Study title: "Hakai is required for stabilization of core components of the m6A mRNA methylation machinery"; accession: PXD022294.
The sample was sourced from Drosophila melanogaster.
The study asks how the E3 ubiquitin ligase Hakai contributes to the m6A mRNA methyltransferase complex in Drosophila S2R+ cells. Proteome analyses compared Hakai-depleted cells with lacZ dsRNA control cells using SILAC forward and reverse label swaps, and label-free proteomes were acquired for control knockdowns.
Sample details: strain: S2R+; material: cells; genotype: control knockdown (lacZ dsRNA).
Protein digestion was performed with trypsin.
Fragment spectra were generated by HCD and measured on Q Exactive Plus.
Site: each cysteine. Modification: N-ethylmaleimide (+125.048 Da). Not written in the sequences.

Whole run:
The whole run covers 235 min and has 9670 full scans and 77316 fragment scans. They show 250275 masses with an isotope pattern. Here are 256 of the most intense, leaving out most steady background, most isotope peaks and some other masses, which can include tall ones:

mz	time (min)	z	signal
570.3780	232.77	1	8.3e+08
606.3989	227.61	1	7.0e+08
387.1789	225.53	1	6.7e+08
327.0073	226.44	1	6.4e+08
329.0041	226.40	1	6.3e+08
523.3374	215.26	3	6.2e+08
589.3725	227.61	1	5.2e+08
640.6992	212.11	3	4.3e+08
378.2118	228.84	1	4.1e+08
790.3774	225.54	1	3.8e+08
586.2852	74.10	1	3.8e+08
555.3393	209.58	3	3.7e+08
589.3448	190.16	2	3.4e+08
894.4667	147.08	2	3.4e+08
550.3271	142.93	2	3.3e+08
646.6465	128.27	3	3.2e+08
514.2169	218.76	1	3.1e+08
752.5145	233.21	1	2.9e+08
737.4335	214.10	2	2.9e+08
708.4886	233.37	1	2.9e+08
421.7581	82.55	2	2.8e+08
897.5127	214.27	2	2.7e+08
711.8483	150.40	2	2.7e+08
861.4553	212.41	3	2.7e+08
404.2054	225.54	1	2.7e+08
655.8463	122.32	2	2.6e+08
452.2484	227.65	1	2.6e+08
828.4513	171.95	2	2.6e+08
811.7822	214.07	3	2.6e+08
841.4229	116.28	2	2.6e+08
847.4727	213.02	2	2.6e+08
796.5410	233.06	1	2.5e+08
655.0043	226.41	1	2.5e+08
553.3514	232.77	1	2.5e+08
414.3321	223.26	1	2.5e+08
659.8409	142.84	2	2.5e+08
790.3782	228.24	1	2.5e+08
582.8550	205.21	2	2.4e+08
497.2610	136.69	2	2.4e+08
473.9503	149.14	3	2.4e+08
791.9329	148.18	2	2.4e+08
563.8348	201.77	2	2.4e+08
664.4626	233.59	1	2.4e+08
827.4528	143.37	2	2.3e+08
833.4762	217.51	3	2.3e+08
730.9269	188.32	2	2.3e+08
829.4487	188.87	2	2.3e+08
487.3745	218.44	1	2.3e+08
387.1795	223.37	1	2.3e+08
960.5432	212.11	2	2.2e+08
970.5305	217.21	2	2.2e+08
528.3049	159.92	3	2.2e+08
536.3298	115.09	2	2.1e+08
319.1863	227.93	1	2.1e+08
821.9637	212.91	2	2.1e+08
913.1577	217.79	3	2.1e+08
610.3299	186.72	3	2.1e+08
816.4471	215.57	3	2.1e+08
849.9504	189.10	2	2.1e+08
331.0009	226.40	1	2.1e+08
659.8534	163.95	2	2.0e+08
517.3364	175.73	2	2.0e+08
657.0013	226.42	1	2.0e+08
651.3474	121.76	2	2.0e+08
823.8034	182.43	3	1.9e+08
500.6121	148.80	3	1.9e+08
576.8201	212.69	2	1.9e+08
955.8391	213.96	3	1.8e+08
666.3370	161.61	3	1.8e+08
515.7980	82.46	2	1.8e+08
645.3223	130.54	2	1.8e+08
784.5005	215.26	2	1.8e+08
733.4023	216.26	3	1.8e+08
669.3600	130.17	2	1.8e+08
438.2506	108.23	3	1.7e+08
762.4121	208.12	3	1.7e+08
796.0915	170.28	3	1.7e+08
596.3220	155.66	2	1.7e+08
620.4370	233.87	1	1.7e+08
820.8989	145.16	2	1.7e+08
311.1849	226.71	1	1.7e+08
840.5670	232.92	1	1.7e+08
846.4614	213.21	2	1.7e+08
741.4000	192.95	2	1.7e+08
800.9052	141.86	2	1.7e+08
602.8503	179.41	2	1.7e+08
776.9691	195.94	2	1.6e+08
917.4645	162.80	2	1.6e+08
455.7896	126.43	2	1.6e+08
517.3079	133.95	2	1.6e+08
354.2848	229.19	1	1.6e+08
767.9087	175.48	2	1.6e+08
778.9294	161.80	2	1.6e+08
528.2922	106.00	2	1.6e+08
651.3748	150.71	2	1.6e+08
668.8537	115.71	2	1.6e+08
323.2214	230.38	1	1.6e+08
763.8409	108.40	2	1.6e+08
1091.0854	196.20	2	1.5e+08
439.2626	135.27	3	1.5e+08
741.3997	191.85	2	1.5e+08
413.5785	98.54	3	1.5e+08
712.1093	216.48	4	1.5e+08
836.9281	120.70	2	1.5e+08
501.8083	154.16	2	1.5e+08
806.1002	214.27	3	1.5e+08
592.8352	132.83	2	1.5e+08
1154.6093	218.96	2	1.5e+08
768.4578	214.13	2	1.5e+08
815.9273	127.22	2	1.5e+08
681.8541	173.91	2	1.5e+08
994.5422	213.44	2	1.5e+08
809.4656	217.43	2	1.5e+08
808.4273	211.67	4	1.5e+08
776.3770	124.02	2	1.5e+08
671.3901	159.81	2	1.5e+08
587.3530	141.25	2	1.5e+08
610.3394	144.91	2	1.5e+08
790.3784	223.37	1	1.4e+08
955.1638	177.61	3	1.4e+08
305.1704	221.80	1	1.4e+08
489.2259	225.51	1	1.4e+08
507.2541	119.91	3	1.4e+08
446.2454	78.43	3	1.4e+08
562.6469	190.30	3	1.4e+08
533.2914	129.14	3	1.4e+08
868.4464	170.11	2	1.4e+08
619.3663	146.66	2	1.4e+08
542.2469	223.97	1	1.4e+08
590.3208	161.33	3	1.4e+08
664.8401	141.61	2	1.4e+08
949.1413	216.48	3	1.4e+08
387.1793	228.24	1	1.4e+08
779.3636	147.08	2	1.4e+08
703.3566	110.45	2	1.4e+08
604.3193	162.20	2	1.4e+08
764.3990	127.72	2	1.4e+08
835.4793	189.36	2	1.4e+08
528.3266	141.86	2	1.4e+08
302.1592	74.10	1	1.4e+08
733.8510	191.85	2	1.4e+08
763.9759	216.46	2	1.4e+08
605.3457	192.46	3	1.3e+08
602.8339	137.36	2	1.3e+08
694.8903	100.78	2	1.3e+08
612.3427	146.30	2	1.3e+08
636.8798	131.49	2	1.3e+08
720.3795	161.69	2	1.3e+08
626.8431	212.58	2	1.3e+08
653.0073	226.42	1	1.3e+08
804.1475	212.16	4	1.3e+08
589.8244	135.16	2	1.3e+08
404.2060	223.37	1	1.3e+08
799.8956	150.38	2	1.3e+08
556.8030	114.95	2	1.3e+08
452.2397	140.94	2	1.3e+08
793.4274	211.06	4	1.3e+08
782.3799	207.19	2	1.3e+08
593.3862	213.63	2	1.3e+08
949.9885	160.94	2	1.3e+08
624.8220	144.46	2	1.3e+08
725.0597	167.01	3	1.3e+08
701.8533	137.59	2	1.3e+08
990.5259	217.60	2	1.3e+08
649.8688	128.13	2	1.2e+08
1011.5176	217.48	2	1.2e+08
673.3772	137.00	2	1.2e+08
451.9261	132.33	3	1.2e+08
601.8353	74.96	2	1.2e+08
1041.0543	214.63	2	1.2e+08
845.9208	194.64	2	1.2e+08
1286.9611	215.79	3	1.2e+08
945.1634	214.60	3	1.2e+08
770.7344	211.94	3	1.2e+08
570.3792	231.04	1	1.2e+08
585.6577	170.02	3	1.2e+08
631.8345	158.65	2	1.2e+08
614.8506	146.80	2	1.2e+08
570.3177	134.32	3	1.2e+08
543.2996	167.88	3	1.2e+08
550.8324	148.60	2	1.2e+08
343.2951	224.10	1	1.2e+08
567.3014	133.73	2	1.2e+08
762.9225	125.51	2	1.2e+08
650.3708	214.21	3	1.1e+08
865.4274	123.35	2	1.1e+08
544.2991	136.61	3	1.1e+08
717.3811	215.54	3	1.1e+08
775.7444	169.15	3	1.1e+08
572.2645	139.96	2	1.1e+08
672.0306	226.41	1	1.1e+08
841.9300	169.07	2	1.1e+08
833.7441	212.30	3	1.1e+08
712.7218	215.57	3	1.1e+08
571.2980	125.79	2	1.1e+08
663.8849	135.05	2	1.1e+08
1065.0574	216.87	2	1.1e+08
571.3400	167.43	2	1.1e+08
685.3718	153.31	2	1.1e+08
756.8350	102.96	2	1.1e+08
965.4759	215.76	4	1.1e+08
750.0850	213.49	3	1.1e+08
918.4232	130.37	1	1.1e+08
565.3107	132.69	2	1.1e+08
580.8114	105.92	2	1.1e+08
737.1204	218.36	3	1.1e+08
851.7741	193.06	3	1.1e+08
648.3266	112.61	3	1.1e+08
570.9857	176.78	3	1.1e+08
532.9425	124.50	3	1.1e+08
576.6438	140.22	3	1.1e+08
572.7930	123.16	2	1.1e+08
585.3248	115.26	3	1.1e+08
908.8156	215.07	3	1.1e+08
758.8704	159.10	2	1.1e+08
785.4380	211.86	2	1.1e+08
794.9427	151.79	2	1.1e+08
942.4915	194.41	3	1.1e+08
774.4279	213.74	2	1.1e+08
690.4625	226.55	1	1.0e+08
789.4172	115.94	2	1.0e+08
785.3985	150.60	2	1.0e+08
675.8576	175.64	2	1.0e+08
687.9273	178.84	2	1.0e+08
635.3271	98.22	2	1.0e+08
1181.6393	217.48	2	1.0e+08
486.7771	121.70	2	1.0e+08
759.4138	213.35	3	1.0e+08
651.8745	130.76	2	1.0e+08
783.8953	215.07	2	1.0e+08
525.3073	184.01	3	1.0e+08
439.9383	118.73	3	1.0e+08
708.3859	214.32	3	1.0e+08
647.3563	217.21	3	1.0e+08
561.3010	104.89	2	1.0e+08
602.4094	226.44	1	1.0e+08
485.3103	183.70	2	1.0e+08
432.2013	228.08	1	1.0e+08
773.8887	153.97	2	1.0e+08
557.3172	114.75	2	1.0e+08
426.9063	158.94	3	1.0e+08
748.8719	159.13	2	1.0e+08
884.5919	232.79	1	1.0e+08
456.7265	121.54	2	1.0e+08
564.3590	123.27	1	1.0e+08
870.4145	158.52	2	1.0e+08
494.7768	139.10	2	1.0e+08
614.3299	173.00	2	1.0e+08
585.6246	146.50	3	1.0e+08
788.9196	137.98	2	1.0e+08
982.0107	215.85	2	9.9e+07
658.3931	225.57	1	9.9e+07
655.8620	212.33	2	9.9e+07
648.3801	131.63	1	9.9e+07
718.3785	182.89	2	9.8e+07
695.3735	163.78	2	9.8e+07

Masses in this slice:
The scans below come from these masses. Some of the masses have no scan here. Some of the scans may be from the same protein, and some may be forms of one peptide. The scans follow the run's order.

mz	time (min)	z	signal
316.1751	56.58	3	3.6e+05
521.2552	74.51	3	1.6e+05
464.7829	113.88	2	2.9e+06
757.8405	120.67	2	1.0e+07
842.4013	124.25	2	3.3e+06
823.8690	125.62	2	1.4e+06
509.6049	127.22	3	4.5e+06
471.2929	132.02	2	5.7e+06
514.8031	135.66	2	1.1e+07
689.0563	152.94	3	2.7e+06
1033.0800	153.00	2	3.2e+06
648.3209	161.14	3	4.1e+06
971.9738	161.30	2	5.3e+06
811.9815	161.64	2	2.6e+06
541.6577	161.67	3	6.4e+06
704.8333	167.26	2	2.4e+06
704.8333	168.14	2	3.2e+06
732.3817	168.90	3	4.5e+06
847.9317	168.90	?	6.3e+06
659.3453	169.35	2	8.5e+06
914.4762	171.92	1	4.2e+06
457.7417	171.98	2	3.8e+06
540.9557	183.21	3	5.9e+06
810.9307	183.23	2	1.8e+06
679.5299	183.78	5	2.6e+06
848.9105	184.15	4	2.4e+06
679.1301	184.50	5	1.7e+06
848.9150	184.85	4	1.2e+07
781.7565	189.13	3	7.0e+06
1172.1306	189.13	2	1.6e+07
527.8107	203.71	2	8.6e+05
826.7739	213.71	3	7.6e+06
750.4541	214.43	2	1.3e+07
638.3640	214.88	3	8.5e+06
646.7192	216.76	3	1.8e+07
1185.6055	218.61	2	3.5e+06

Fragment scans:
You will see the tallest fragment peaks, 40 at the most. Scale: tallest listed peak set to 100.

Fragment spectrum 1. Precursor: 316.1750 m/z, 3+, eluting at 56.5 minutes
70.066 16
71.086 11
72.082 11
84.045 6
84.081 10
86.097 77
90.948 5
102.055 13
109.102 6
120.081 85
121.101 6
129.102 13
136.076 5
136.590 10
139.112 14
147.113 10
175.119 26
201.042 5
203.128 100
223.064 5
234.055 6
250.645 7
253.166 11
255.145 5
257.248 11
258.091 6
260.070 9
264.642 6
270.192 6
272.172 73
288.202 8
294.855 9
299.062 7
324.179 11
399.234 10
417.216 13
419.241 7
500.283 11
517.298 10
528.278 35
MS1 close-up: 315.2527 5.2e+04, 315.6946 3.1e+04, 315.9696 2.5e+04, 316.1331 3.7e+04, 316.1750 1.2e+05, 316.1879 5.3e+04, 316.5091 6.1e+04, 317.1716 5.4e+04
Sequence: LREEFPR
Match confidence: 0.99
What each peak is: [(70.066, "P immonium"), (84.045, "E-H2O immonium"), (86.097, "L/I immonium"), (102.055, "E immonium"), (120.081, "F immonium"), (136.590, "y2++"), (175.119, "y1"), (253.166, "b2-NH3"), (255.145, "y2-NH3"), (264.642, "b4++"), (270.192, "b2"), (272.172, "y2"), (399.234, "b3"), (417.216, "y6++"), (419.241, "y3"), (500.283, "a4"), (528.278, "b4")]

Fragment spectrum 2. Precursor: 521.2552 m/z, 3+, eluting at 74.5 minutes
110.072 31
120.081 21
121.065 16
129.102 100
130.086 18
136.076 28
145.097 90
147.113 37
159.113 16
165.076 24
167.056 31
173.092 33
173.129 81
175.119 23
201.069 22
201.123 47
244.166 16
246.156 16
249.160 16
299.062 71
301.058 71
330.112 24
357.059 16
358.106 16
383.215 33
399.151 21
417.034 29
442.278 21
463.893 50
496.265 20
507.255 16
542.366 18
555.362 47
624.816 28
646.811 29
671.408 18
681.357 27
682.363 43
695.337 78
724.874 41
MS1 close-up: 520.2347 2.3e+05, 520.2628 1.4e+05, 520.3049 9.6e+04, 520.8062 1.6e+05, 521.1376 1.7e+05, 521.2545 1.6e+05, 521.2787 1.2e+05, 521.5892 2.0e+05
Sequence: TAPDADNKEISSWK
Match confidence: 0.90
What each peak is: [(129.102, "y1-H2O"), (130.086, "y1-NH3"), (145.097, "a2"), (147.113, "y1"), (173.092, "b2"), (399.151, "internal PDAD"), (463.893, "y12+++"), (496.265, "y8++"), (507.255, "y4"), (646.811, "y11++"), (695.337, "y12++")]

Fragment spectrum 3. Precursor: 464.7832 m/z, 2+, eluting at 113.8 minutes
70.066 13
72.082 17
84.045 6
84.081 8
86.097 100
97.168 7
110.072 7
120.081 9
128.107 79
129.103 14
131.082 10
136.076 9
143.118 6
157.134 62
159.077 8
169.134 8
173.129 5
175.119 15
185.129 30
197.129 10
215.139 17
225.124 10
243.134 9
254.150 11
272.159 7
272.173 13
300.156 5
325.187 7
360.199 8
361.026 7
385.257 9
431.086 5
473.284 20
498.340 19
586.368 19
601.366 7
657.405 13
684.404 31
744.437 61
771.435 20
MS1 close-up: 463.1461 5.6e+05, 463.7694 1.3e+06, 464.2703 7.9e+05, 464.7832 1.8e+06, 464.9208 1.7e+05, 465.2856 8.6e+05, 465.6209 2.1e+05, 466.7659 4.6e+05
Sequence: ALSALLNAR
Match confidence: 0.99
What each peak is: [(86.097, "L/I immonium"), (131.082, "internal SA-CO"), (157.134, "a2"), (159.077, "internal SA"), (175.119, "y1"), (185.129, "b2"), (254.150, "b3-H2O"), (272.159, "b3"), (325.187, "b4-H2O"), (360.199, "y3"), (473.284, "y4"), (586.368, "y5"), (657.405, "y6"), (744.437, "y7")]

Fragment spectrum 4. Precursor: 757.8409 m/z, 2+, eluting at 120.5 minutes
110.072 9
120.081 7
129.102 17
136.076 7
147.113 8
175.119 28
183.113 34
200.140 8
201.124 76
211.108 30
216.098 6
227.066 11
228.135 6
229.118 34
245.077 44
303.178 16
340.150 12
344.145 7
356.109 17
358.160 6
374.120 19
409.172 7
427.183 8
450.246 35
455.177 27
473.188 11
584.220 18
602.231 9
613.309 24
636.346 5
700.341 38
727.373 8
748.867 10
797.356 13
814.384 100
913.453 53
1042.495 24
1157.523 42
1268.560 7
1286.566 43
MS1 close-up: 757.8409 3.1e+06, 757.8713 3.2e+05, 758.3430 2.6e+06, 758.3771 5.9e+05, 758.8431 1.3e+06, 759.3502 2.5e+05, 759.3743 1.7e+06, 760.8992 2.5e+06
Sequence: EVEDEVNSYFQR
Match confidence: 0.99
What each peak is: [(120.081, "F immonium"), (136.076, "Y immonium"), (175.119, "y1"), (201.124, "a2"), (211.108, "b2-H2O"), (227.066, "internal ED-H2O"), (229.118, "b2"), (245.077, "internal ED"), (303.178, "y2"), (340.150, "b3-H2O"), (344.145, "internal VED"), (356.109, "internal EDE-H2O"), (358.160, "b3"), (374.120, "internal EDE"), (450.246, "y3"), (455.177, "b4-H2O"), (473.188, "b4"), (584.220, "b5-H2O"), (602.231, "b5"), (613.309, "y4"), (700.341, "y5"), (797.356, "y6-NH3"), (814.384, "y6"), (913.453, "y7"), (1042.495, "y8"), (1157.523, "y9"), (1268.560, "y10-H2O"), (1286.566, "y10")]

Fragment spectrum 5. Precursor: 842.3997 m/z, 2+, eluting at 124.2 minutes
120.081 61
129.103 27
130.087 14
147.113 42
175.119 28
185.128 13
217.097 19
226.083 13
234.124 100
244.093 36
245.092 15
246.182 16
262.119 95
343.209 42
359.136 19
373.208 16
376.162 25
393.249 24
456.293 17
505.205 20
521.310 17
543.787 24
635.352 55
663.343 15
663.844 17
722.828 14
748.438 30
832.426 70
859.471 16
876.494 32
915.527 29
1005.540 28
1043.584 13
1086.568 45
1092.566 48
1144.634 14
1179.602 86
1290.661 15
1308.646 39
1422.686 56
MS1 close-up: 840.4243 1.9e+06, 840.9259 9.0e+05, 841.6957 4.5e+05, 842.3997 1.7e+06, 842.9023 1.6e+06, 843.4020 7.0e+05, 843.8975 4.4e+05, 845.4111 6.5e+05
Sequence: NFNESSEQINQFVK
Match confidence: 0.99
What each peak is: [(120.081, "F immonium"), (129.103, "y1-H2O"), (130.087, "y1-NH3"), (147.113, "y1"), (226.083, "internal NE-H2O"), (234.124, "a2"), (244.093, "internal NE"), (245.092, "b2-NH3"), (246.182, "y2"), (262.119, "b2"), (359.136, "b3-NH3"), (376.162, "b3"), (393.249, "y3"), (505.205, "b4"), (521.310, "y4"), (635.352, "y5"), (748.438, "y6"), (859.471, "y7-NH3"), (876.494, "y7"), (1005.540, "y8"), (1092.566, "y9"), (1179.602, "y10"), (1308.646, "y11"), (1422.686, "y12")]

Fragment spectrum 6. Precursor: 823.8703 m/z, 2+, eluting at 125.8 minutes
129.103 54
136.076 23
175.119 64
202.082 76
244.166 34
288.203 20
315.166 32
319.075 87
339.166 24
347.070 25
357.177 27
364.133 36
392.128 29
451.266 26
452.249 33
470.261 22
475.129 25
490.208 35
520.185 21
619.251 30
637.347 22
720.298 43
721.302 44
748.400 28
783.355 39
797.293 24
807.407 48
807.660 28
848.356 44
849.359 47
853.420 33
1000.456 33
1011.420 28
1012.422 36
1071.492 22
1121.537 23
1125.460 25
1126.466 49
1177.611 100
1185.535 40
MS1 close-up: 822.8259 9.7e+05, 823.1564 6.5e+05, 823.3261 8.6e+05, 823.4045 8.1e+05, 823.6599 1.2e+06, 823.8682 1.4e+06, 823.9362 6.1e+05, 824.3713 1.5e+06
Sequence: SNIM[Oxidation]NAM[Oxidation]SEWYLR
Match confidence: 0.99
What each peak is: [(136.076, "Y immonium"), (175.119, "y1"), (202.082, "b2"), (288.203, "y2"), (315.166, "b3"), (451.266, "y3"), (637.347, "y4"), (853.420, "y6"), (1000.456, "y7"), (1071.492, "y8"), (1121.537, "y9-CH4SO"), (1185.535, "y9")]
Likely co-fragmented peptide: CYQNYQTECSR (2+, m/z 822.82): b2 392.128, y3 490.208, b3 520.185, y4 619.251, y5 720.298, b5 797.293, y6 848.356, y7 1011.420, y8 1125.460

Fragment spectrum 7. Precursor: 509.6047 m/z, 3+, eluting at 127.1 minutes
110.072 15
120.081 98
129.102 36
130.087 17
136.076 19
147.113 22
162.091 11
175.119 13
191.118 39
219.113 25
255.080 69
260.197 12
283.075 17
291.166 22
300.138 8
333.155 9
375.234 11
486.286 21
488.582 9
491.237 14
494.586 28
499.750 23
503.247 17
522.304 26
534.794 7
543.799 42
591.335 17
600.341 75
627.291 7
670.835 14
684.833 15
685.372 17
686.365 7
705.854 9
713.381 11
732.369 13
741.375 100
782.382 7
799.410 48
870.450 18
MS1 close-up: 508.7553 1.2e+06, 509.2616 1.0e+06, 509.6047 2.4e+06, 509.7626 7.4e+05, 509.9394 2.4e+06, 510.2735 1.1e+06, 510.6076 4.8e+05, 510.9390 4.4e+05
Sequence: CVLDALRKPDGSK
Match confidence: 0.99
What each peak is: [(129.102, "y1-H2O"), (130.087, "y1-NH3"), (147.113, "y1"), (291.166, "y3"), (300.138, "a2"), (486.286, "y9++"), (503.247, "y5"), (534.794, "y10-H2O++"), (543.799, "y10++"), (591.335, "y11-H2O++"), (600.341, "y11++")]
Likely co-fragmented peptide: FANYFLSR (2+, m/z 509.26): y1 175.119, b2 219.113, b3 333.155, y3 375.234, y4 522.304, y5 685.372, y6 799.410, y7 870.450

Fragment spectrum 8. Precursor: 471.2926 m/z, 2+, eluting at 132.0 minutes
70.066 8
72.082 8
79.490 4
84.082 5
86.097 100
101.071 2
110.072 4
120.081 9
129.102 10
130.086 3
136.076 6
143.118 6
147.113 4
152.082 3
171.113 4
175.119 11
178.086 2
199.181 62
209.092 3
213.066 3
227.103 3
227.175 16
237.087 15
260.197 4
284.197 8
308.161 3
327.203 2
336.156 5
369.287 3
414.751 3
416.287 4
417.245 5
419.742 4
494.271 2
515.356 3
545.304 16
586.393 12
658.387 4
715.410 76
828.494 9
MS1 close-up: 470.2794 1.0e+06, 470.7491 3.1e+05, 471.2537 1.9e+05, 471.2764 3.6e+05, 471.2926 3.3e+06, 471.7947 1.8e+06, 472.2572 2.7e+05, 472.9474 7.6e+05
Sequence: LLGIQLER
Match confidence: 0.98
What each peak is: [(86.097, "L/I immonium"), (101.071, "Q immonium"), (143.118, "internal LG-CO"), (171.113, "internal LG"), (175.119, "y1"), (199.181, "a2"), (227.175, "b2"), (284.197, "b3"), (414.751, "y7++"), (417.245, "y3"), (545.304, "y4"), (658.387, "y5"), (715.410, "y6"), (828.494, "y7")]

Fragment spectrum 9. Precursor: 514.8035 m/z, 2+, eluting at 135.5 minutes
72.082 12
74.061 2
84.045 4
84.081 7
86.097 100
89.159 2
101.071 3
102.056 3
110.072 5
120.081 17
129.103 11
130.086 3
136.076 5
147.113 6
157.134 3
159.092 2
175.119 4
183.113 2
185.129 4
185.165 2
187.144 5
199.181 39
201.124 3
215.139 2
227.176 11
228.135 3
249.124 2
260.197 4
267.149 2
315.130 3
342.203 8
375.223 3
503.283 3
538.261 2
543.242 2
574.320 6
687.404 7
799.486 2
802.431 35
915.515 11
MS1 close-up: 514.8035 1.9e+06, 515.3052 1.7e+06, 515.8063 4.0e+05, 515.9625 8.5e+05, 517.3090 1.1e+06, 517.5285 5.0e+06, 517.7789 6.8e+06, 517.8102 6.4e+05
Sequence: ILDLAQDLK
Match confidence: 0.99
What each peak is: [(84.045, "Q-NH3 immonium"), (84.081, "K-NH3 immonium"), (86.097, "L/I immonium"), (101.071, "Q immonium"), (129.103, "y1-H2O"), (130.086, "y1-NH3"), (147.113, "y1"), (157.134, "internal LA-CO"), (185.129, "internal LA"), (199.181, "a2"), (227.176, "b2"), (260.197, "y2"), (315.130, "internal AQD"), (342.203, "b3"), (375.223, "y3"), (503.283, "y4"), (574.320, "y5"), (687.404, "y6"), (802.431, "y7"), (915.515, "y8")]

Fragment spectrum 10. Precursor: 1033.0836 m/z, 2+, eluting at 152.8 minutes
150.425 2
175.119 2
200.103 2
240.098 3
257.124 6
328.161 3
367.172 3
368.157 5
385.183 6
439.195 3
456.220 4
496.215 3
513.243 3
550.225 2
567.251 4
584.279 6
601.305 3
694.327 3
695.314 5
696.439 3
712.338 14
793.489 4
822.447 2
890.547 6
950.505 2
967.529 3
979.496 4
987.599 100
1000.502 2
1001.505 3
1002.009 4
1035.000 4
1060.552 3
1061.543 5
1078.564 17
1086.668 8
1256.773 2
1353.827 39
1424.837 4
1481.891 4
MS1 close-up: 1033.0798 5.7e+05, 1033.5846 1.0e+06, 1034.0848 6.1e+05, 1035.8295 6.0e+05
Sequence: AQQQQQPGLVPPPPPTILR
Match confidence: 0.99
What each peak is: [(175.119, "y1"), (200.103, "b2"), (257.124, "internal QQ"), (328.161, "b3"), (385.183, "internal QQQ"), (439.195, "b4-NH3"), (456.220, "b4"), (513.243, "internal QQQQ"), (567.251, "b5-NH3"), (584.279, "b5"), (694.327, "b6-H2O"), (695.314, "b6-NH3"), (696.439, "y6"), (712.338, "b6"), (793.489, "y7"), (890.547, "y8"), (979.496, "b9"), (987.599, "y9"), (1060.552, "b10-H2O"), (1061.543, "b10-NH3"), (1078.564, "b10"), (1086.668, "y10"), (1256.773, "y12"), (1353.827, "y13"), (1481.891, "y14")]

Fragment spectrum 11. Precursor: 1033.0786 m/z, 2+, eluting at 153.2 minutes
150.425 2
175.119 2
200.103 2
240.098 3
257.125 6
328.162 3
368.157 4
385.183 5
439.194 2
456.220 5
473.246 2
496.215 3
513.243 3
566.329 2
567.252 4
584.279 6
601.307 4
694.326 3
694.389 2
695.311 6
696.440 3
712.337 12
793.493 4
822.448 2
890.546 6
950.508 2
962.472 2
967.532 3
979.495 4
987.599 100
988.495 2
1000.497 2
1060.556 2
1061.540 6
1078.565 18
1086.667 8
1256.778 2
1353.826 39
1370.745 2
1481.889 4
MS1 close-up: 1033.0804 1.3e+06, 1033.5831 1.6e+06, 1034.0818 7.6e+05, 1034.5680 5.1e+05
The same precursor as scan 10 and at about the same time. Recurring here: that scan's y6, y7, y8, y9, y10, y12, y13 and y14.
Sequence: AQQQQQPGLVPPPPPTILR
Match confidence: 0.99
What each peak is: [(175.119, "y1"), (200.103, "b2"), (257.125, "internal QQ"), (328.162, "b3"), (385.183, "internal QQQ"), (439.194, "b4-NH3"), (456.220, "b4"), (513.243, "internal QQQQ"), (567.252, "b5-NH3"), (584.279, "b5"), (694.326, "b6-H2O"), (695.311, "b6-NH3"), (696.440, "y6"), (712.337, "b6"), (793.493, "y7"), (890.546, "y8"), (962.472, "b9-NH3"), (979.495, "b9"), (987.599, "y9"), (1060.556, "b10-H2O"), (1061.540, "b10-NH3"), (1078.565, "b10"), (1086.667, "y10"), (1256.778, "y12"), (1353.826, "y13"), (1481.889, "y14")]

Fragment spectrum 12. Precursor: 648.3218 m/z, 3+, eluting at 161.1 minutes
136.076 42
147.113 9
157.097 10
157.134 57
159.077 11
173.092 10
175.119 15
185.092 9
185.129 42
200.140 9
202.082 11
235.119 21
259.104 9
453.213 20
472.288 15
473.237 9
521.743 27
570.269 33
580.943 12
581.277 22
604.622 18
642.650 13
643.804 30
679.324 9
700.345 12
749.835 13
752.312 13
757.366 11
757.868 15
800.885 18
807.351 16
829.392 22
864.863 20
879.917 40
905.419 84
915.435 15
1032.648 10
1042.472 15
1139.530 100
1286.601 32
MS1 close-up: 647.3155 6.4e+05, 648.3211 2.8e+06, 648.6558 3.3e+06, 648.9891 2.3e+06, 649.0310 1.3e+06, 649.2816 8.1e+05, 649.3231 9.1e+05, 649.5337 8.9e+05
Sequence: LATGSNIFPHPECIYR
Match confidence: 0.99
What each peak is: [(136.076, "Y immonium"), (157.134, "a2"), (159.077, "internal TG"), (173.092, "internal AT"), (175.119, "y1"), (185.129, "b2"), (202.082, "internal SN"), (235.119, "internal PH"), (259.104, "internal GSN"), (453.213, "y6++"), (521.743, "y7++"), (570.269, "y8++"), (642.650, "parent-NH3+++"), (643.804, "y9++"), (679.324, "y4"), (700.345, "y10++"), (757.366, "y11++"), (757.868, "y11++ M+1"), (800.885, "y12++"), (829.392, "y13++"), (879.917, "y14++"), (905.419, "y6"), (915.435, "y15++"), (1042.472, "y7"), (1139.530, "y8"), (1286.601, "y9")]

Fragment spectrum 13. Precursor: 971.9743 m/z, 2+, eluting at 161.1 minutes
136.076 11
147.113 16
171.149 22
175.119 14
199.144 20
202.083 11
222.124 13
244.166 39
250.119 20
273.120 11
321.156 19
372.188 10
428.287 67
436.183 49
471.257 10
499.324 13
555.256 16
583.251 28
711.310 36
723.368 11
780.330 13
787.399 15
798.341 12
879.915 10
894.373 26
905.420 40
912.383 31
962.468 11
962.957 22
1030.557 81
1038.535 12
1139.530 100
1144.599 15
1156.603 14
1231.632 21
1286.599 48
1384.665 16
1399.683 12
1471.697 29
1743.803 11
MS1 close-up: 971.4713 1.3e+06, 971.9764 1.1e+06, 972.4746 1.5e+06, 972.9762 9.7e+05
The same neutral mass as scan 12, in a different charge state and at about the same time. Shared peaks include that scan's y1, y6, y8, y9 and y14++.
Sequence: LATGSNIFPHPECIYR
Match confidence: 0.90
What each peak is: [(136.076, "Y immonium"), (175.119, "y1"), (321.156, "y2-NH3"), (372.188, "internal GSNI"), (787.399, "b8-NH3"), (879.915, "y14++"), (905.420, "y6"), (1038.535, "b10"), (1139.530, "y8"), (1286.599, "y9"), (1399.683, "y10")]
Likely co-fragmented peptide: VVSNASCTTNCLAPLAK (2+, m/z 971.47): y1 147.113, b2 199.144, y4 428.287, b5 471.257, y5 499.324, y10 1156.603, y11 1384.665, y12 1471.697, y15 1743.803

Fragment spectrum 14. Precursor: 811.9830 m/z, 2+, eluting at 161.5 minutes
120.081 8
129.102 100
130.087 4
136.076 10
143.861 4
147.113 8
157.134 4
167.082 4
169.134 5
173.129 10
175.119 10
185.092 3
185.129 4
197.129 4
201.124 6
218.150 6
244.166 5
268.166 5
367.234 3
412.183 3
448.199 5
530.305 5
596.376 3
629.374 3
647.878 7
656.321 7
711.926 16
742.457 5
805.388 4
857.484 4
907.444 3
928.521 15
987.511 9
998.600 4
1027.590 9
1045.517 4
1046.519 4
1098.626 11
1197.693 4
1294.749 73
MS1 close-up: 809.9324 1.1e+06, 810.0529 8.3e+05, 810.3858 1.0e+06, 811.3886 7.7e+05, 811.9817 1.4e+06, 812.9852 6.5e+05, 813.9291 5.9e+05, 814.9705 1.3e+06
Sequence: SLKPVAVADLVGQVAR
Match confidence: 0.99
What each peak is: [(169.134, "internal PV-CO"), (173.129, "a2"), (175.119, "y1"), (197.129, "internal PV"), (201.124, "b2"), (268.166, "internal PVA"), (367.234, "internal PVAV"), (530.305, "y5"), (596.376, "b6"), (629.374, "y6"), (647.878, "y13++"), (711.926, "y14++"), (742.457, "y7"), (857.484, "y8"), (928.521, "y9"), (1027.590, "y10"), (1098.626, "y11"), (1197.693, "y12"), (1294.749, "y13")]

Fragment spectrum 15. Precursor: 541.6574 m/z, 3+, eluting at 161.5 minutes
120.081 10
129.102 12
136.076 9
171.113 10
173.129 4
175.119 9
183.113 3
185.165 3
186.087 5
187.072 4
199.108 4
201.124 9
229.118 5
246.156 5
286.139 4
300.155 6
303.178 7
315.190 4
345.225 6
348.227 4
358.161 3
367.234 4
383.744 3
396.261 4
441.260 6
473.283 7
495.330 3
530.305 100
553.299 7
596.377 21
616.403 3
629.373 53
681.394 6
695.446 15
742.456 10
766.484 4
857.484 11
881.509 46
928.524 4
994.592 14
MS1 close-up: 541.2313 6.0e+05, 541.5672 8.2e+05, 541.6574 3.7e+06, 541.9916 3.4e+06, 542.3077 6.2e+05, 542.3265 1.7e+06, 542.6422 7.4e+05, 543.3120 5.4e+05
Same neutral mass as scan 14, at another charge and at about the same time. Shared peaks include that scan's b2, b6, y1, y5, y6, y7, y8 and y9.
Sequence: SLKPVAVADLVGQVAR
Match confidence: 0.99
What each peak is: [(171.113, "internal VA"), (173.129, "a2"), (175.119, "y1"), (183.113, "b2-H2O"), (186.087, "internal GQ"), (187.072, "internal AD"), (201.124, "b2"), (229.118, "internal DL"), (246.156, "y2"), (286.139, "internal VAD"), (300.155, "internal ADL"), (315.190, "y6++"), (345.225, "y3"), (348.227, "b7++"), (367.234, "internal PVAV"), (383.744, "b8++"), (396.261, "internal KPVA"), (441.260, "b9++"), (473.283, "y4"), (530.305, "y5"), (553.299, "internal PVAVAD"), (596.377, "b6"), (629.373, "y6"), (695.446, "b7"), (742.456, "y7"), (766.484, "b8"), (857.484, "y8"), (881.509, "b9"), (928.524, "y9"), (994.592, "b10")]

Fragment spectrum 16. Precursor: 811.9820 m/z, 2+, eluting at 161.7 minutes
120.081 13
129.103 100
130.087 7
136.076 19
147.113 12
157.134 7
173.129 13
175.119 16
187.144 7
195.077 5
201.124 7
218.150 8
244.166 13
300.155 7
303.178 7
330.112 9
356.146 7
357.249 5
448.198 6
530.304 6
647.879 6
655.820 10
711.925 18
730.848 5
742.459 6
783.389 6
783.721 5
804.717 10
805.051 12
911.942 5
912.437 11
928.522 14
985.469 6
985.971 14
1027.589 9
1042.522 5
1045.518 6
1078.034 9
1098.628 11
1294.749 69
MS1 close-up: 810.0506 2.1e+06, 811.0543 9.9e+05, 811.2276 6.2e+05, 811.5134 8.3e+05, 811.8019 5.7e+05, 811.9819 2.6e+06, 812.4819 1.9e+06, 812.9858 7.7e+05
The same neutral mass as scan 15, in a different charge state and at about the same time. Shared peaks include that scan's b2, y1, y5, y7 and y9.
Sequence: SLKPVAVADLVGQVAR
Match confidence: 0.99
What each peak is: [(173.129, "a2"), (175.119, "y1"), (201.124, "b2"), (300.155, "internal ADL"), (530.304, "y5"), (647.879, "y13++"), (711.925, "y14++"), (742.459, "y7"), (928.522, "y9"), (1027.589, "y10"), (1098.628, "y11"), (1294.749, "y13")]

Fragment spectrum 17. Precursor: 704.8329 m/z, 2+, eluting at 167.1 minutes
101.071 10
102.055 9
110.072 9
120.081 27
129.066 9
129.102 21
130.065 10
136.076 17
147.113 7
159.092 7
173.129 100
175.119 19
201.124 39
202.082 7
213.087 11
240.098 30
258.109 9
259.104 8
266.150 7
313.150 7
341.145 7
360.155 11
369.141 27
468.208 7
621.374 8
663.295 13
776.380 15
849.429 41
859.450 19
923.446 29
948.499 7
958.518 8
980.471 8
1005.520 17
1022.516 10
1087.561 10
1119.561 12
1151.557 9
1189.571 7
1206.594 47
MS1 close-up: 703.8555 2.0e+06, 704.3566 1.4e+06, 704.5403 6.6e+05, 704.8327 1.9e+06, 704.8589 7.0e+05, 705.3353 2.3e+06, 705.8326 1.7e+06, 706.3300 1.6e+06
Sequence: EQEVFLCM[Oxidation]LR
Match confidence: 0.99
What each peak is: [(101.071, "Q immonium"), (102.055, "a1"), (120.081, "F immonium"), (175.119, "y1"), (240.098, "b2-H2O"), (258.109, "b2"), (369.141, "b3-H2O"), (468.208, "b4-H2O"), (663.295, "y4"), (776.380, "y5"), (859.450, "y6-CH4SO"), (923.446, "y6"), (958.518, "y7-CH4SO"), (1022.516, "y7"), (1087.561, "y8-CH4SO"), (1151.557, "y8")]
Likely co-fragmented peptide: TVSNGVCSVFLR (2+, m/z 703.86): b2 201.124, y5 621.374, y6 849.429, y7 948.499, y8 1005.520, y9 1119.561, y10 1206.594

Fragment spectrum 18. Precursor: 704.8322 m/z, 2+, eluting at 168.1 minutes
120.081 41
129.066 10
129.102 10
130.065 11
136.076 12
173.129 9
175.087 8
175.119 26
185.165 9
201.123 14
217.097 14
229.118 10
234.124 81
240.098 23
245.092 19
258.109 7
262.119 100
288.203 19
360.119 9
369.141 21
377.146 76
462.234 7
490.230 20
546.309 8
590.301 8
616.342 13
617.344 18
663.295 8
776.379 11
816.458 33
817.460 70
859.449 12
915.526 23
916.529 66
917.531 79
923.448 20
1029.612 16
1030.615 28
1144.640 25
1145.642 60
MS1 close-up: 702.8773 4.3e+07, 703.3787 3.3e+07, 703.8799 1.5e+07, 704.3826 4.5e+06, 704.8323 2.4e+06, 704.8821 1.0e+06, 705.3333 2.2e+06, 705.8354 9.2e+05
Same precursor as scan 17. Recurring here: that scan's b2, y1, y4, y5 and y6.
Sequence: EQEVFLCM[Oxidation]LR
Match confidence: 0.99
What each peak is: [(120.081, "F immonium"), (175.119, "y1"), (240.098, "b2-H2O"), (258.109, "b2"), (288.203, "y2"), (369.141, "b3-H2O"), (663.295, "y4"), (776.379, "y5"), (859.449, "y6-CH4SO"), (923.448, "y6")]

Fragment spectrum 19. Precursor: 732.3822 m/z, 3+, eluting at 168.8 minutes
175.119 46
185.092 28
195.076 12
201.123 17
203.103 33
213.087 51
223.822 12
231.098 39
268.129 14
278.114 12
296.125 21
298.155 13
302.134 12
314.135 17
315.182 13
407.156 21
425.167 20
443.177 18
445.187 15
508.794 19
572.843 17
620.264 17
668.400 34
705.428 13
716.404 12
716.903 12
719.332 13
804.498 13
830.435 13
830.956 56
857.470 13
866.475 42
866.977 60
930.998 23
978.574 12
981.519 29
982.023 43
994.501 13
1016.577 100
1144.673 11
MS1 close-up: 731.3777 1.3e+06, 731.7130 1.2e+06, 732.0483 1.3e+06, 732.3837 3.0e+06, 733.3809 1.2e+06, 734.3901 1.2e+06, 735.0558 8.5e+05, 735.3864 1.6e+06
Sequence: ETTEATQTWKPDVFVQALK at M+3
Match confidence: 0.99
What each peak is: [(203.103, "a2"), (213.087, "b2-H2O"), (231.098, "b2"), (302.134, "internal TEA"), (314.135, "b3-H2O"), (315.182, "internal WK"), (443.177, "b4-H2O"), (508.794, "y9++"), (572.843, "y10++"), (705.428, "y6"), (716.404, "y12++"), (716.903, "y12++ M+1"), (804.498, "y7"), (830.956, "y14++"), (857.470, "y15-H2O++"), (866.475, "y15++"), (866.977, "y15++ M+1"), (930.998, "y16++"), (981.519, "y17++"), (982.023, "y17++ M+1"), (1016.577, "y9"), (1144.673, "y10")]

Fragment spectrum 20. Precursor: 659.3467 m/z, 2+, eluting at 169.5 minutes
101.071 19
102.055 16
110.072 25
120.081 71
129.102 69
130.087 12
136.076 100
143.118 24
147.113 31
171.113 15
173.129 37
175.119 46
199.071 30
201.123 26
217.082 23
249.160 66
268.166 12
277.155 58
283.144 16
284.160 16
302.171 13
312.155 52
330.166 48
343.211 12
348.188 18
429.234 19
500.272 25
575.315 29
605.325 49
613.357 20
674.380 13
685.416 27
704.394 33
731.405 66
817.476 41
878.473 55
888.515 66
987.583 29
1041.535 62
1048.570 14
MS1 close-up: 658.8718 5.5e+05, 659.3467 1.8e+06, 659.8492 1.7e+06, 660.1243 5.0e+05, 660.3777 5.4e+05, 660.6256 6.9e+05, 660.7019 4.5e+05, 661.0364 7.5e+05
Sequence: LYYFGVTALDR
Match confidence: 0.99
What each peak is: [(120.081, "F immonium"), (136.076, "Y immonium"), (173.129, "internal VT-CO"), (175.119, "y1"), (201.123, "internal VT"), (249.160, "a2"), (277.155, "b2"), (575.315, "y5"), (674.380, "y6"), (731.405, "y7"), (878.473, "y8"), (1041.535, "y9")]

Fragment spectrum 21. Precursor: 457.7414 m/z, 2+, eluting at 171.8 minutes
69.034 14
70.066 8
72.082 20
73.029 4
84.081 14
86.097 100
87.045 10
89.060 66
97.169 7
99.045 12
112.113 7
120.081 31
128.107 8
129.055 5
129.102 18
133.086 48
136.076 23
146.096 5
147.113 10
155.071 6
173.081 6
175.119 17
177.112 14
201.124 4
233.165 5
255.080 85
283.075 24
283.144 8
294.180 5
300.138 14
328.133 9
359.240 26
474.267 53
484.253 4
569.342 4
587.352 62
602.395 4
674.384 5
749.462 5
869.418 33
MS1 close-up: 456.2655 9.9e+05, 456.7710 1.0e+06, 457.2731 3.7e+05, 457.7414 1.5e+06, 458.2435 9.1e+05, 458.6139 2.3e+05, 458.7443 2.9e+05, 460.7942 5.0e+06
Sequence: CVLDALR
Match confidence: 0.95
What each peak is: [(72.082, "V immonium"), (86.097, "L/I immonium"), (175.119, "y1"), (294.180, "y5++"), (300.138, "a2"), (328.133, "b2"), (359.240, "y3"), (474.267, "y4"), (569.342, "y5-H2O"), (587.352, "y5")]

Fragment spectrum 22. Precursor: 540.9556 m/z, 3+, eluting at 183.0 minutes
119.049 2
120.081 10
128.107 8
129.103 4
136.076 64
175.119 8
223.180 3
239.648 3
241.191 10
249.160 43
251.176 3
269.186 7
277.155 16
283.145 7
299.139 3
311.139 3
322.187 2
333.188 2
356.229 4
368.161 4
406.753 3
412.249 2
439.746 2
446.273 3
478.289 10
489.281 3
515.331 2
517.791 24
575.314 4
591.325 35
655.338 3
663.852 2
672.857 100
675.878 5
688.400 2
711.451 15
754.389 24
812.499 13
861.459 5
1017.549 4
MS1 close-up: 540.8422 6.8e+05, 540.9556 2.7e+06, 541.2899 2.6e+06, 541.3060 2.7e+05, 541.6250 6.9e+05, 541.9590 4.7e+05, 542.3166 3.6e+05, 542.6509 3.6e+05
Sequence: LYYFGVTALDRFR
Match confidence: 0.99
What each peak is: [(120.081, "F immonium"), (136.076, "Y immonium"), (175.119, "y1"), (239.648, "y3++"), (249.160, "a2"), (277.155, "b2"), (283.145, "internal YF-CO"), (311.139, "internal YF"), (322.187, "y2"), (368.161, "internal YFG"), (439.746, "y7++"), (478.289, "y3"), (489.281, "y8++"), (517.791, "y9++"), (591.325, "y10++"), (663.852, "y11-H2O++"), (672.857, "y11++"), (754.389, "y12++"), (861.459, "y7-NH3"), (1017.549, "y9-NH3")]

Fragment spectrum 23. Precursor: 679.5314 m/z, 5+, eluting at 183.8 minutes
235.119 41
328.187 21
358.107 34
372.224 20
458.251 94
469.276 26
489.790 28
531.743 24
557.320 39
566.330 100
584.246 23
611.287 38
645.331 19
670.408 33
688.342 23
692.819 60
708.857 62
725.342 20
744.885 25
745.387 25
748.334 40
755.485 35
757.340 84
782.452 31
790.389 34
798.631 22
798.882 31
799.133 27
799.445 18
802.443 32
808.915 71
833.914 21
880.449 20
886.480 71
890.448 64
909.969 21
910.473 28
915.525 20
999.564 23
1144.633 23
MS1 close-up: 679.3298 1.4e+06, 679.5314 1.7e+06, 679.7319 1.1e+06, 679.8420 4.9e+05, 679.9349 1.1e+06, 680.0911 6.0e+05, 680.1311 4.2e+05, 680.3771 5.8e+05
Sequence: SIPHFSDFPPHLIQYVEYGM[Oxidation]HGQEPPPQK at M+2
Match confidence: 0.90
What each peak is: [(372.224, "y3"), (469.276, "y4"), (566.330, "y5"), (584.246, "internal PHFSD"), (611.287, "y11++"), (688.342, "b12++"), (692.819, "y12++"), (725.342, "y13-CH4SO++"), (744.885, "b13++"), (745.387, "b13++ M+1"), (748.334, "y13-H2O++"), (757.340, "y13++"), (808.915, "b14++"), (880.449, "y8"), (890.448, "b15++")]

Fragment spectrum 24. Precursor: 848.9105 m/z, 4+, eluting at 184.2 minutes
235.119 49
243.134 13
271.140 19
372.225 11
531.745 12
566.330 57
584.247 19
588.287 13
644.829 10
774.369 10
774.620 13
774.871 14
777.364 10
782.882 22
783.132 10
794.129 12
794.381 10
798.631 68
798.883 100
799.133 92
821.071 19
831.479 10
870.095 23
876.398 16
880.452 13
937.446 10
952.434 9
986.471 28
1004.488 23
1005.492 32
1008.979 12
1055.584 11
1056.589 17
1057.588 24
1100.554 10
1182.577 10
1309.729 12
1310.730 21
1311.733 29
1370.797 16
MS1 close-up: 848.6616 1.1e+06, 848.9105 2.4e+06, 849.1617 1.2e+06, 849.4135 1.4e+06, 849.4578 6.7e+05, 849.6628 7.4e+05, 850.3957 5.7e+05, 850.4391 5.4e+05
Sequence: SIPHFSDFPPHLIQYVEYGM[Oxidation]HGQEPPPQK at M+1
Match confidence: 0.90
What each peak is: [(372.225, "y3"), (566.330, "y5"), (584.247, "internal PHFSD"), (774.369, "y26++++"), (774.620, "y26++++ M+1"), (774.871, "y26++++ M+2"), (798.631, "y27++++"), (798.883, "y27++++ M+1"), (799.133, "y27++++ M+2"), (821.071, "y21+++"), (870.095, "y22+++"), (880.452, "y8"), (937.446, "y24+++"), (952.434, "y16++"), (986.471, "y25+++"), (1008.979, "y17++"), (1100.554, "y10-CH4SO"), (1182.577, "y20++")]

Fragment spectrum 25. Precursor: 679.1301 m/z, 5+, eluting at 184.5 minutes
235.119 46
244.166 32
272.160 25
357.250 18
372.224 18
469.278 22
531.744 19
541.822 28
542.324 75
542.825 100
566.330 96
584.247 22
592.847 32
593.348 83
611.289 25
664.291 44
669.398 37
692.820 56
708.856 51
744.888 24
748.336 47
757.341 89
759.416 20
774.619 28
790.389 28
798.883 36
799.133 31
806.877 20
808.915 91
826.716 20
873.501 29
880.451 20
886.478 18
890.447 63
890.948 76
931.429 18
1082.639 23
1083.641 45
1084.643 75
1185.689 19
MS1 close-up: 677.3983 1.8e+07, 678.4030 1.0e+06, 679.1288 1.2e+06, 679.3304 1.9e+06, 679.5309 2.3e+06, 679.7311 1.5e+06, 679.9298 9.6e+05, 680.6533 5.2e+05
Sequence: SIPHFSDFPPHLIQYVEYGM[Oxidation]HGQEPPPQK
Match confidence: 0.90
What each peak is: [(372.224, "y3"), (469.278, "y4"), (566.330, "y5"), (584.247, "internal PHFSD"), (611.289, "y11++"), (692.820, "y12++"), (744.888, "b13++"), (748.336, "y13-H2O++"), (757.341, "y13++"), (806.877, "y14++"), (808.915, "b14++"), (880.451, "y8"), (890.447, "b15++"), (890.948, "b15++ M+1"), (931.429, "b8")]

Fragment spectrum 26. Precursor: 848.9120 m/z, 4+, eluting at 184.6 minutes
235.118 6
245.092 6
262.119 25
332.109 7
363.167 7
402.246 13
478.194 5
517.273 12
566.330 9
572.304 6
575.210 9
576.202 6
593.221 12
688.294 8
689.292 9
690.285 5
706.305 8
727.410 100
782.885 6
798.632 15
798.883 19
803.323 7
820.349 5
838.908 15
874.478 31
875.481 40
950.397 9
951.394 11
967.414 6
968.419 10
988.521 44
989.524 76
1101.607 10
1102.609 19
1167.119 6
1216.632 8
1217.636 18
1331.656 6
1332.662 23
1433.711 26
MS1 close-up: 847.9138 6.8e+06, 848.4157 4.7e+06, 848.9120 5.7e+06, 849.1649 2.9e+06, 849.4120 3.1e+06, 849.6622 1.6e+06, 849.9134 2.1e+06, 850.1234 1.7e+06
Sequence: no confident match

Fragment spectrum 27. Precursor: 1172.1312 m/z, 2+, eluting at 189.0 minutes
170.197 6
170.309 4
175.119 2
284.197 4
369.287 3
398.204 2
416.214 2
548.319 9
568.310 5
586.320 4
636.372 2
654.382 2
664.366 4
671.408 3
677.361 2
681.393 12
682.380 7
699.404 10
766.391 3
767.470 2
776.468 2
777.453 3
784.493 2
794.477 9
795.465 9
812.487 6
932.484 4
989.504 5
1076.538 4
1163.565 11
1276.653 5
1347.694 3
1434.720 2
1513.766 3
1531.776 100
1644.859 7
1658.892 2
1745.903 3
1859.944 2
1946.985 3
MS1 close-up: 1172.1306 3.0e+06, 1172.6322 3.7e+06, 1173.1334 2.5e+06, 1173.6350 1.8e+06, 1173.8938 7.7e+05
Sequence: LIGLSNTIPSAISSGPGTEPIYR
Match confidence: 0.99
What each peak is: [(175.119, "y1"), (284.197, "b3"), (416.214, "internal LSNT"), (548.319, "y4"), (671.408, "a7"), (677.361, "y5"), (681.393, "b7-H2O"), (682.380, "b7-NH3"), (699.404, "b7"), (766.391, "y15++"), (784.493, "a8"), (794.477, "b8-H2O"), (795.465, "b8-NH3"), (812.487, "b8"), (932.484, "y8"), (989.504, "y9"), (1076.538, "y10"), (1163.565, "y11"), (1276.653, "y12"), (1347.694, "y13"), (1434.720, "y14"), (1513.766, "y15-H2O"), (1531.776, "y15"), (1644.859, "y16"), (1745.903, "y17"), (1859.944, "y18"), (1946.985, "y19")]

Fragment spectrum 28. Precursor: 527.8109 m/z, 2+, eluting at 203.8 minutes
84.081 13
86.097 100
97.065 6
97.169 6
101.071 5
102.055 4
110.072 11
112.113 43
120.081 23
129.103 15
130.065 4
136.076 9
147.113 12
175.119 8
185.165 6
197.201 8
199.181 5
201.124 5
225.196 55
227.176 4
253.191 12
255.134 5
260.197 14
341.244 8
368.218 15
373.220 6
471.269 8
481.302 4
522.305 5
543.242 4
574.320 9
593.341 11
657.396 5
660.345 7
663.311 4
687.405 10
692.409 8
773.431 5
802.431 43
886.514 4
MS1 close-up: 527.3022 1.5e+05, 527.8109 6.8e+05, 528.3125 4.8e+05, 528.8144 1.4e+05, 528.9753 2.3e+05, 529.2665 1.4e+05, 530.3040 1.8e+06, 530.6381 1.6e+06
Relative to scan 9, this peptide measures about 26.01 Da heavier. The peaks in common include that scan's y1, y2, y5, y6 and y7. Shifted by that mass: that scan's b2 to 253.191, b3 to 368.218.
Sequence: [Delta:H(2)C(2)]-ILDLAQDLK
Match confidence: 0.65
What each peak is: [(84.081, "K-NH3 immonium"), (86.097, "L/I immonium"), (101.071, "Q immonium"), (112.113, "a1"), (129.103, "y1-H2O"), (147.113, "y1"), (225.196, "a2"), (253.191, "b2"), (260.197, "y2"), (368.218, "b3"), (481.302, "b4"), (574.320, "y5"), (687.405, "y6"), (802.431, "y7")]

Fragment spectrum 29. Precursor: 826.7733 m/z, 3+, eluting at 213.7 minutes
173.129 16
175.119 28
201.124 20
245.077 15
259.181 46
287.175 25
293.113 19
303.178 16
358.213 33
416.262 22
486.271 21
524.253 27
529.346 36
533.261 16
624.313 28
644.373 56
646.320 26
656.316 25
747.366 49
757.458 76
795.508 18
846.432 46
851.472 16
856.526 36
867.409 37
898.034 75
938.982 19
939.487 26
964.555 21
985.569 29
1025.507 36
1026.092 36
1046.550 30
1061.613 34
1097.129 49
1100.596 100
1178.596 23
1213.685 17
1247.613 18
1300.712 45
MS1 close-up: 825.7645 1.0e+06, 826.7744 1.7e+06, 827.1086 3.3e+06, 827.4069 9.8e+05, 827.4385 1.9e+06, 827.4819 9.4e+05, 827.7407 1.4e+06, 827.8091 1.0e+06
Sequence: IYNHQPNPTLSIDEVLDILQR
Match confidence: 0.99
What each peak is: [(173.129, "internal LS-CO"), (175.119, "y1"), (201.124, "internal LS"), (245.077, "internal DE"), (303.178, "y2"), (416.262, "y3"), (524.253, "b9-H2O++"), (529.346, "y4"), (533.261, "b9++"), (624.313, "b11-H2O++"), (644.373, "y5"), (656.316, "b5"), (757.458, "y6"), (856.526, "y7"), (867.409, "b7"), (985.569, "y8"), (1100.596, "y9"), (1178.596, "b10"), (1213.685, "y10"), (1247.613, "b11-H2O"), (1300.712, "y11")]

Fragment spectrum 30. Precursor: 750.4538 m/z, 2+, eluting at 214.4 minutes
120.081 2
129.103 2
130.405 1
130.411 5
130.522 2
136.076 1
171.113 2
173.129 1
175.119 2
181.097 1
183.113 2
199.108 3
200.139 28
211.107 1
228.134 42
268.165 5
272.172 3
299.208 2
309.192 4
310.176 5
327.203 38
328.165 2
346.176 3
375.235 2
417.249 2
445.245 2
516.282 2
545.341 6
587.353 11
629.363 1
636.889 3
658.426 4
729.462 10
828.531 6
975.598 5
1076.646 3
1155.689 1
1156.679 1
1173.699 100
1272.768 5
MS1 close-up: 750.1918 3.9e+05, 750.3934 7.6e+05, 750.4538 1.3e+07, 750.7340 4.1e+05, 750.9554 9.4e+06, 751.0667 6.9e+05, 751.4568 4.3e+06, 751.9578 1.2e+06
Sequence: NLVPTFVALGLSLR
Match confidence: 0.99
What each peak is: [(120.081, "F immonium"), (171.113, "internal VA"), (175.119, "y1"), (181.097, "internal PT-H2O"), (199.108, "internal PT"), (200.139, "a2"), (211.107, "b2-NH3"), (228.134, "b2"), (299.208, "a3"), (309.192, "b3-H2O"), (310.176, "b3-NH3"), (327.203, "b3"), (328.165, "internal PTF-H2O"), (346.176, "internal PTF"), (375.235, "y3"), (445.245, "internal VPTF"), (516.282, "internal PTFVA"), (545.341, "y5"), (587.353, "y11++"), (629.363, "internal PTFVAL"), (636.889, "y12++"), (658.426, "y6"), (729.462, "y7"), (828.531, "y8"), (975.598, "y9"), (1076.646, "y10"), (1155.689, "y11-H2O"), (1156.679, "y11-NH3"), (1173.699, "y11"), (1272.768, "y12")]

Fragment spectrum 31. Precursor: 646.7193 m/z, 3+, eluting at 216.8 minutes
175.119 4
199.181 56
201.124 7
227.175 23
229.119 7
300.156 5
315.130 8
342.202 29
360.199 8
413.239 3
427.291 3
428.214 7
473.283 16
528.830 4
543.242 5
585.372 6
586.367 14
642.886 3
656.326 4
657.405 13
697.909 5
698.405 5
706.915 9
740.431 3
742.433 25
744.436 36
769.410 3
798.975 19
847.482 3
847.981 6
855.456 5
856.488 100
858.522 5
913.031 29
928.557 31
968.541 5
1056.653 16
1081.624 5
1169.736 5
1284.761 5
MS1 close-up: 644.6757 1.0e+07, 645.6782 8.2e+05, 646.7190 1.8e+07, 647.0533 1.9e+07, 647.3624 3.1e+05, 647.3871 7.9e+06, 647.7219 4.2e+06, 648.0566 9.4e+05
Compared with scan 9, this peptide measures about 909.54 Da heavier. The peaks in common include that scan's b2 and b3. Shifted by that mass: that scan's y1 to 1056.653 (y10 here), y2 to 1169.736 (y11 here), y3 to 1284.761 (y12 here).
Sequence: ILDLAQDLKALSALLNAR
Match confidence: 0.99
What each peak is: [(175.119, "y1"), (199.181, "a2"), (201.124, "internal LS"), (227.175, "b2"), (229.119, "internal LD"), (300.156, "internal DLA"), (315.130, "internal AQD"), (342.202, "b3"), (360.199, "y3"), (413.239, "internal LDLA"), (428.214, "internal DLAQ"), (473.283, "y4"), (528.830, "y10++"), (585.372, "y11++"), (586.367, "y5"), (642.886, "y12++"), (657.405, "y6"), (697.909, "y13-H2O++"), (698.405, "y13-NH3++"), (706.915, "y13++"), (742.433, "y14++"), (744.436, "y7"), (769.410, "b7"), (798.975, "y15++"), (847.482, "y16-H2O++"), (847.981, "y16-NH3++"), (856.488, "y16++"), (913.031, "y17++"), (928.557, "y9"), (1056.653, "y10"), (1081.624, "b10"), (1169.736, "y11"), (1284.761, "y12")]

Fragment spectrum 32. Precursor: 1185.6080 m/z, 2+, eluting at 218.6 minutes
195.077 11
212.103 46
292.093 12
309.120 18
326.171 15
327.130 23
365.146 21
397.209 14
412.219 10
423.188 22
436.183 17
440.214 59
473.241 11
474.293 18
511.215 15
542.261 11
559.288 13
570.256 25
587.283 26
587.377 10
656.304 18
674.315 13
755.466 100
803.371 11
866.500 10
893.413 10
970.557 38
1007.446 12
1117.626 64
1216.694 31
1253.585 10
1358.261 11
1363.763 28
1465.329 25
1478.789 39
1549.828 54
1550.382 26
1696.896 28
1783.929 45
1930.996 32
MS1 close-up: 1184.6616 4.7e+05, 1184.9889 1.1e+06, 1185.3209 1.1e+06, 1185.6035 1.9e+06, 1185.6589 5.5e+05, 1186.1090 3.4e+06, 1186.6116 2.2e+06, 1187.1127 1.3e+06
Sequence: NPDLFSFADFVFSQPALDVLK
Match confidence: 0.99
What each peak is: [(195.077, "b2-NH3"), (212.103, "b2"), (309.120, "b3-H2O"), (326.171, "internal PDL"), (327.130, "b3"), (397.209, "internal PALD"), (412.219, "a4"), (423.188, "b4-NH3"), (440.214, "b4"), (473.241, "internal PDLF"), (474.293, "y4"), (559.288, "a5"), (570.256, "b5-NH3"), (587.283, "b5"), (587.377, "y5"), (656.304, "b6-H2O"), (674.315, "b6"), (755.466, "y7"), (803.371, "b7-H2O"), (866.500, "y8-NH3"), (970.557, "y9"), (1007.446, "b9"), (1117.626, "y10"), (1216.694, "y11"), (1253.585, "b11"), (1363.763, "y12"), (1478.789, "y13"), (1549.828, "y14"), (1696.896, "y15"), (1783.929, "y16"), (1930.996, "y17")]

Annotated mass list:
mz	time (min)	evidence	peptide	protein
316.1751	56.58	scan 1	LREEFPR	Not1
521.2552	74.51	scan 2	TAPDADNKEISSWK	Not1
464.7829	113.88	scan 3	ALSALLNAR	Not1
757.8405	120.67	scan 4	EVEDEVNSYFQR	Not1
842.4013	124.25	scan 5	NFNESSEQINQFVK	Not1
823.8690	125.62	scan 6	SNIM[Oxidation]NAM[Oxidation]SEWYLR	Not1
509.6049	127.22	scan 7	CVLDALRKPDGSK	Not1
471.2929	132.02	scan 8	LLGIQLER	Not1
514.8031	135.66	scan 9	ILDLAQDLK	Not1
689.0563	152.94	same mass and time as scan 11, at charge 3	AQQQQQPGLVPPPPPTILR	Not1
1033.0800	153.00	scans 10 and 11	AQQQQQPGLVPPPPPTILR	Not1
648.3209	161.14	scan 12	LATGSNIFPHPECIYR	Not1
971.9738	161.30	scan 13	LATGSNIFPHPECIYR	Not1
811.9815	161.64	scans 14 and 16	SLKPVAVADLVGQVAR	Not1
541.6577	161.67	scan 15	SLKPVAVADLVGQVAR	Not1
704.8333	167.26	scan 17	EQEVFLCM[Oxidation]LR	Not1
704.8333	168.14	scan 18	EQEVFLCM[Oxidation]LR	Not1
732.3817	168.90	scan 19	ETTEATQTWKPDVFVQALK at M+3	Not1
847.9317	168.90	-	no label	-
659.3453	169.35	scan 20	LYYFGVTALDR	Not1
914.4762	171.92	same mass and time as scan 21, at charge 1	CVLDALR	Not1
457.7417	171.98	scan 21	CVLDALR	Not1
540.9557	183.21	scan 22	LYYFGVTALDRFR	Not1
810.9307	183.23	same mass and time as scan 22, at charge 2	LYYFGVTALDRFR	Not1
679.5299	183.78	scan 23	SIPHFSDFPPHLIQYVEYGM[Oxidation]HGQEPPPQK at M+2	Not1
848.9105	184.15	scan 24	SIPHFSDFPPHLIQYVEYGM[Oxidation]HGQEPPPQK at M+1	Not1
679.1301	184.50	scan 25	SIPHFSDFPPHLIQYVEYGM[Oxidation]HGQEPPPQK	Not1
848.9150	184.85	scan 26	no label	-
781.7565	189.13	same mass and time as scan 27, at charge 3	LIGLSNTIPSAISSGPGTEPIYR	Not1
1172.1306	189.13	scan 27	LIGLSNTIPSAISSGPGTEPIYR	Not1
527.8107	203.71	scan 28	[Delta:H(2)C(2)]-ILDLAQDLK (uncertain)	Not1, if the peptide is right
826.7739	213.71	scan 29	IYNHQPNPTLSIDEVLDILQR	Not1
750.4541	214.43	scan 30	NLVPTFVALGLSLR	Not1
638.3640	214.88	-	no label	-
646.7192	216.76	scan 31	ILDLAQDLKALSALLNAR	Not1
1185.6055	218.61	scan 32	NPDLFSFADFVFSQPALDVLK	Not1

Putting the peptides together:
- Scans 1, 2, 3, 4, 5, 6, 7, 8, 9, 10, 11, 12, 13, 14, 15, 16, 17, 18, 19, 20, 21, 22, 23, 24, 25, 27, 29, 30, 31 and 32: 23 peptides of Not1, isoform C (Not1, A8DY81). These scans cover residues 25-38, 73-80, 105-120, 207-213, 403-421, 458-473, 491-525, 610-622, 634-651, 762-780, 911-943, 952-961, 992-1031 and 1046-1097 of its 2505 residues. Scan 28 may belong here too.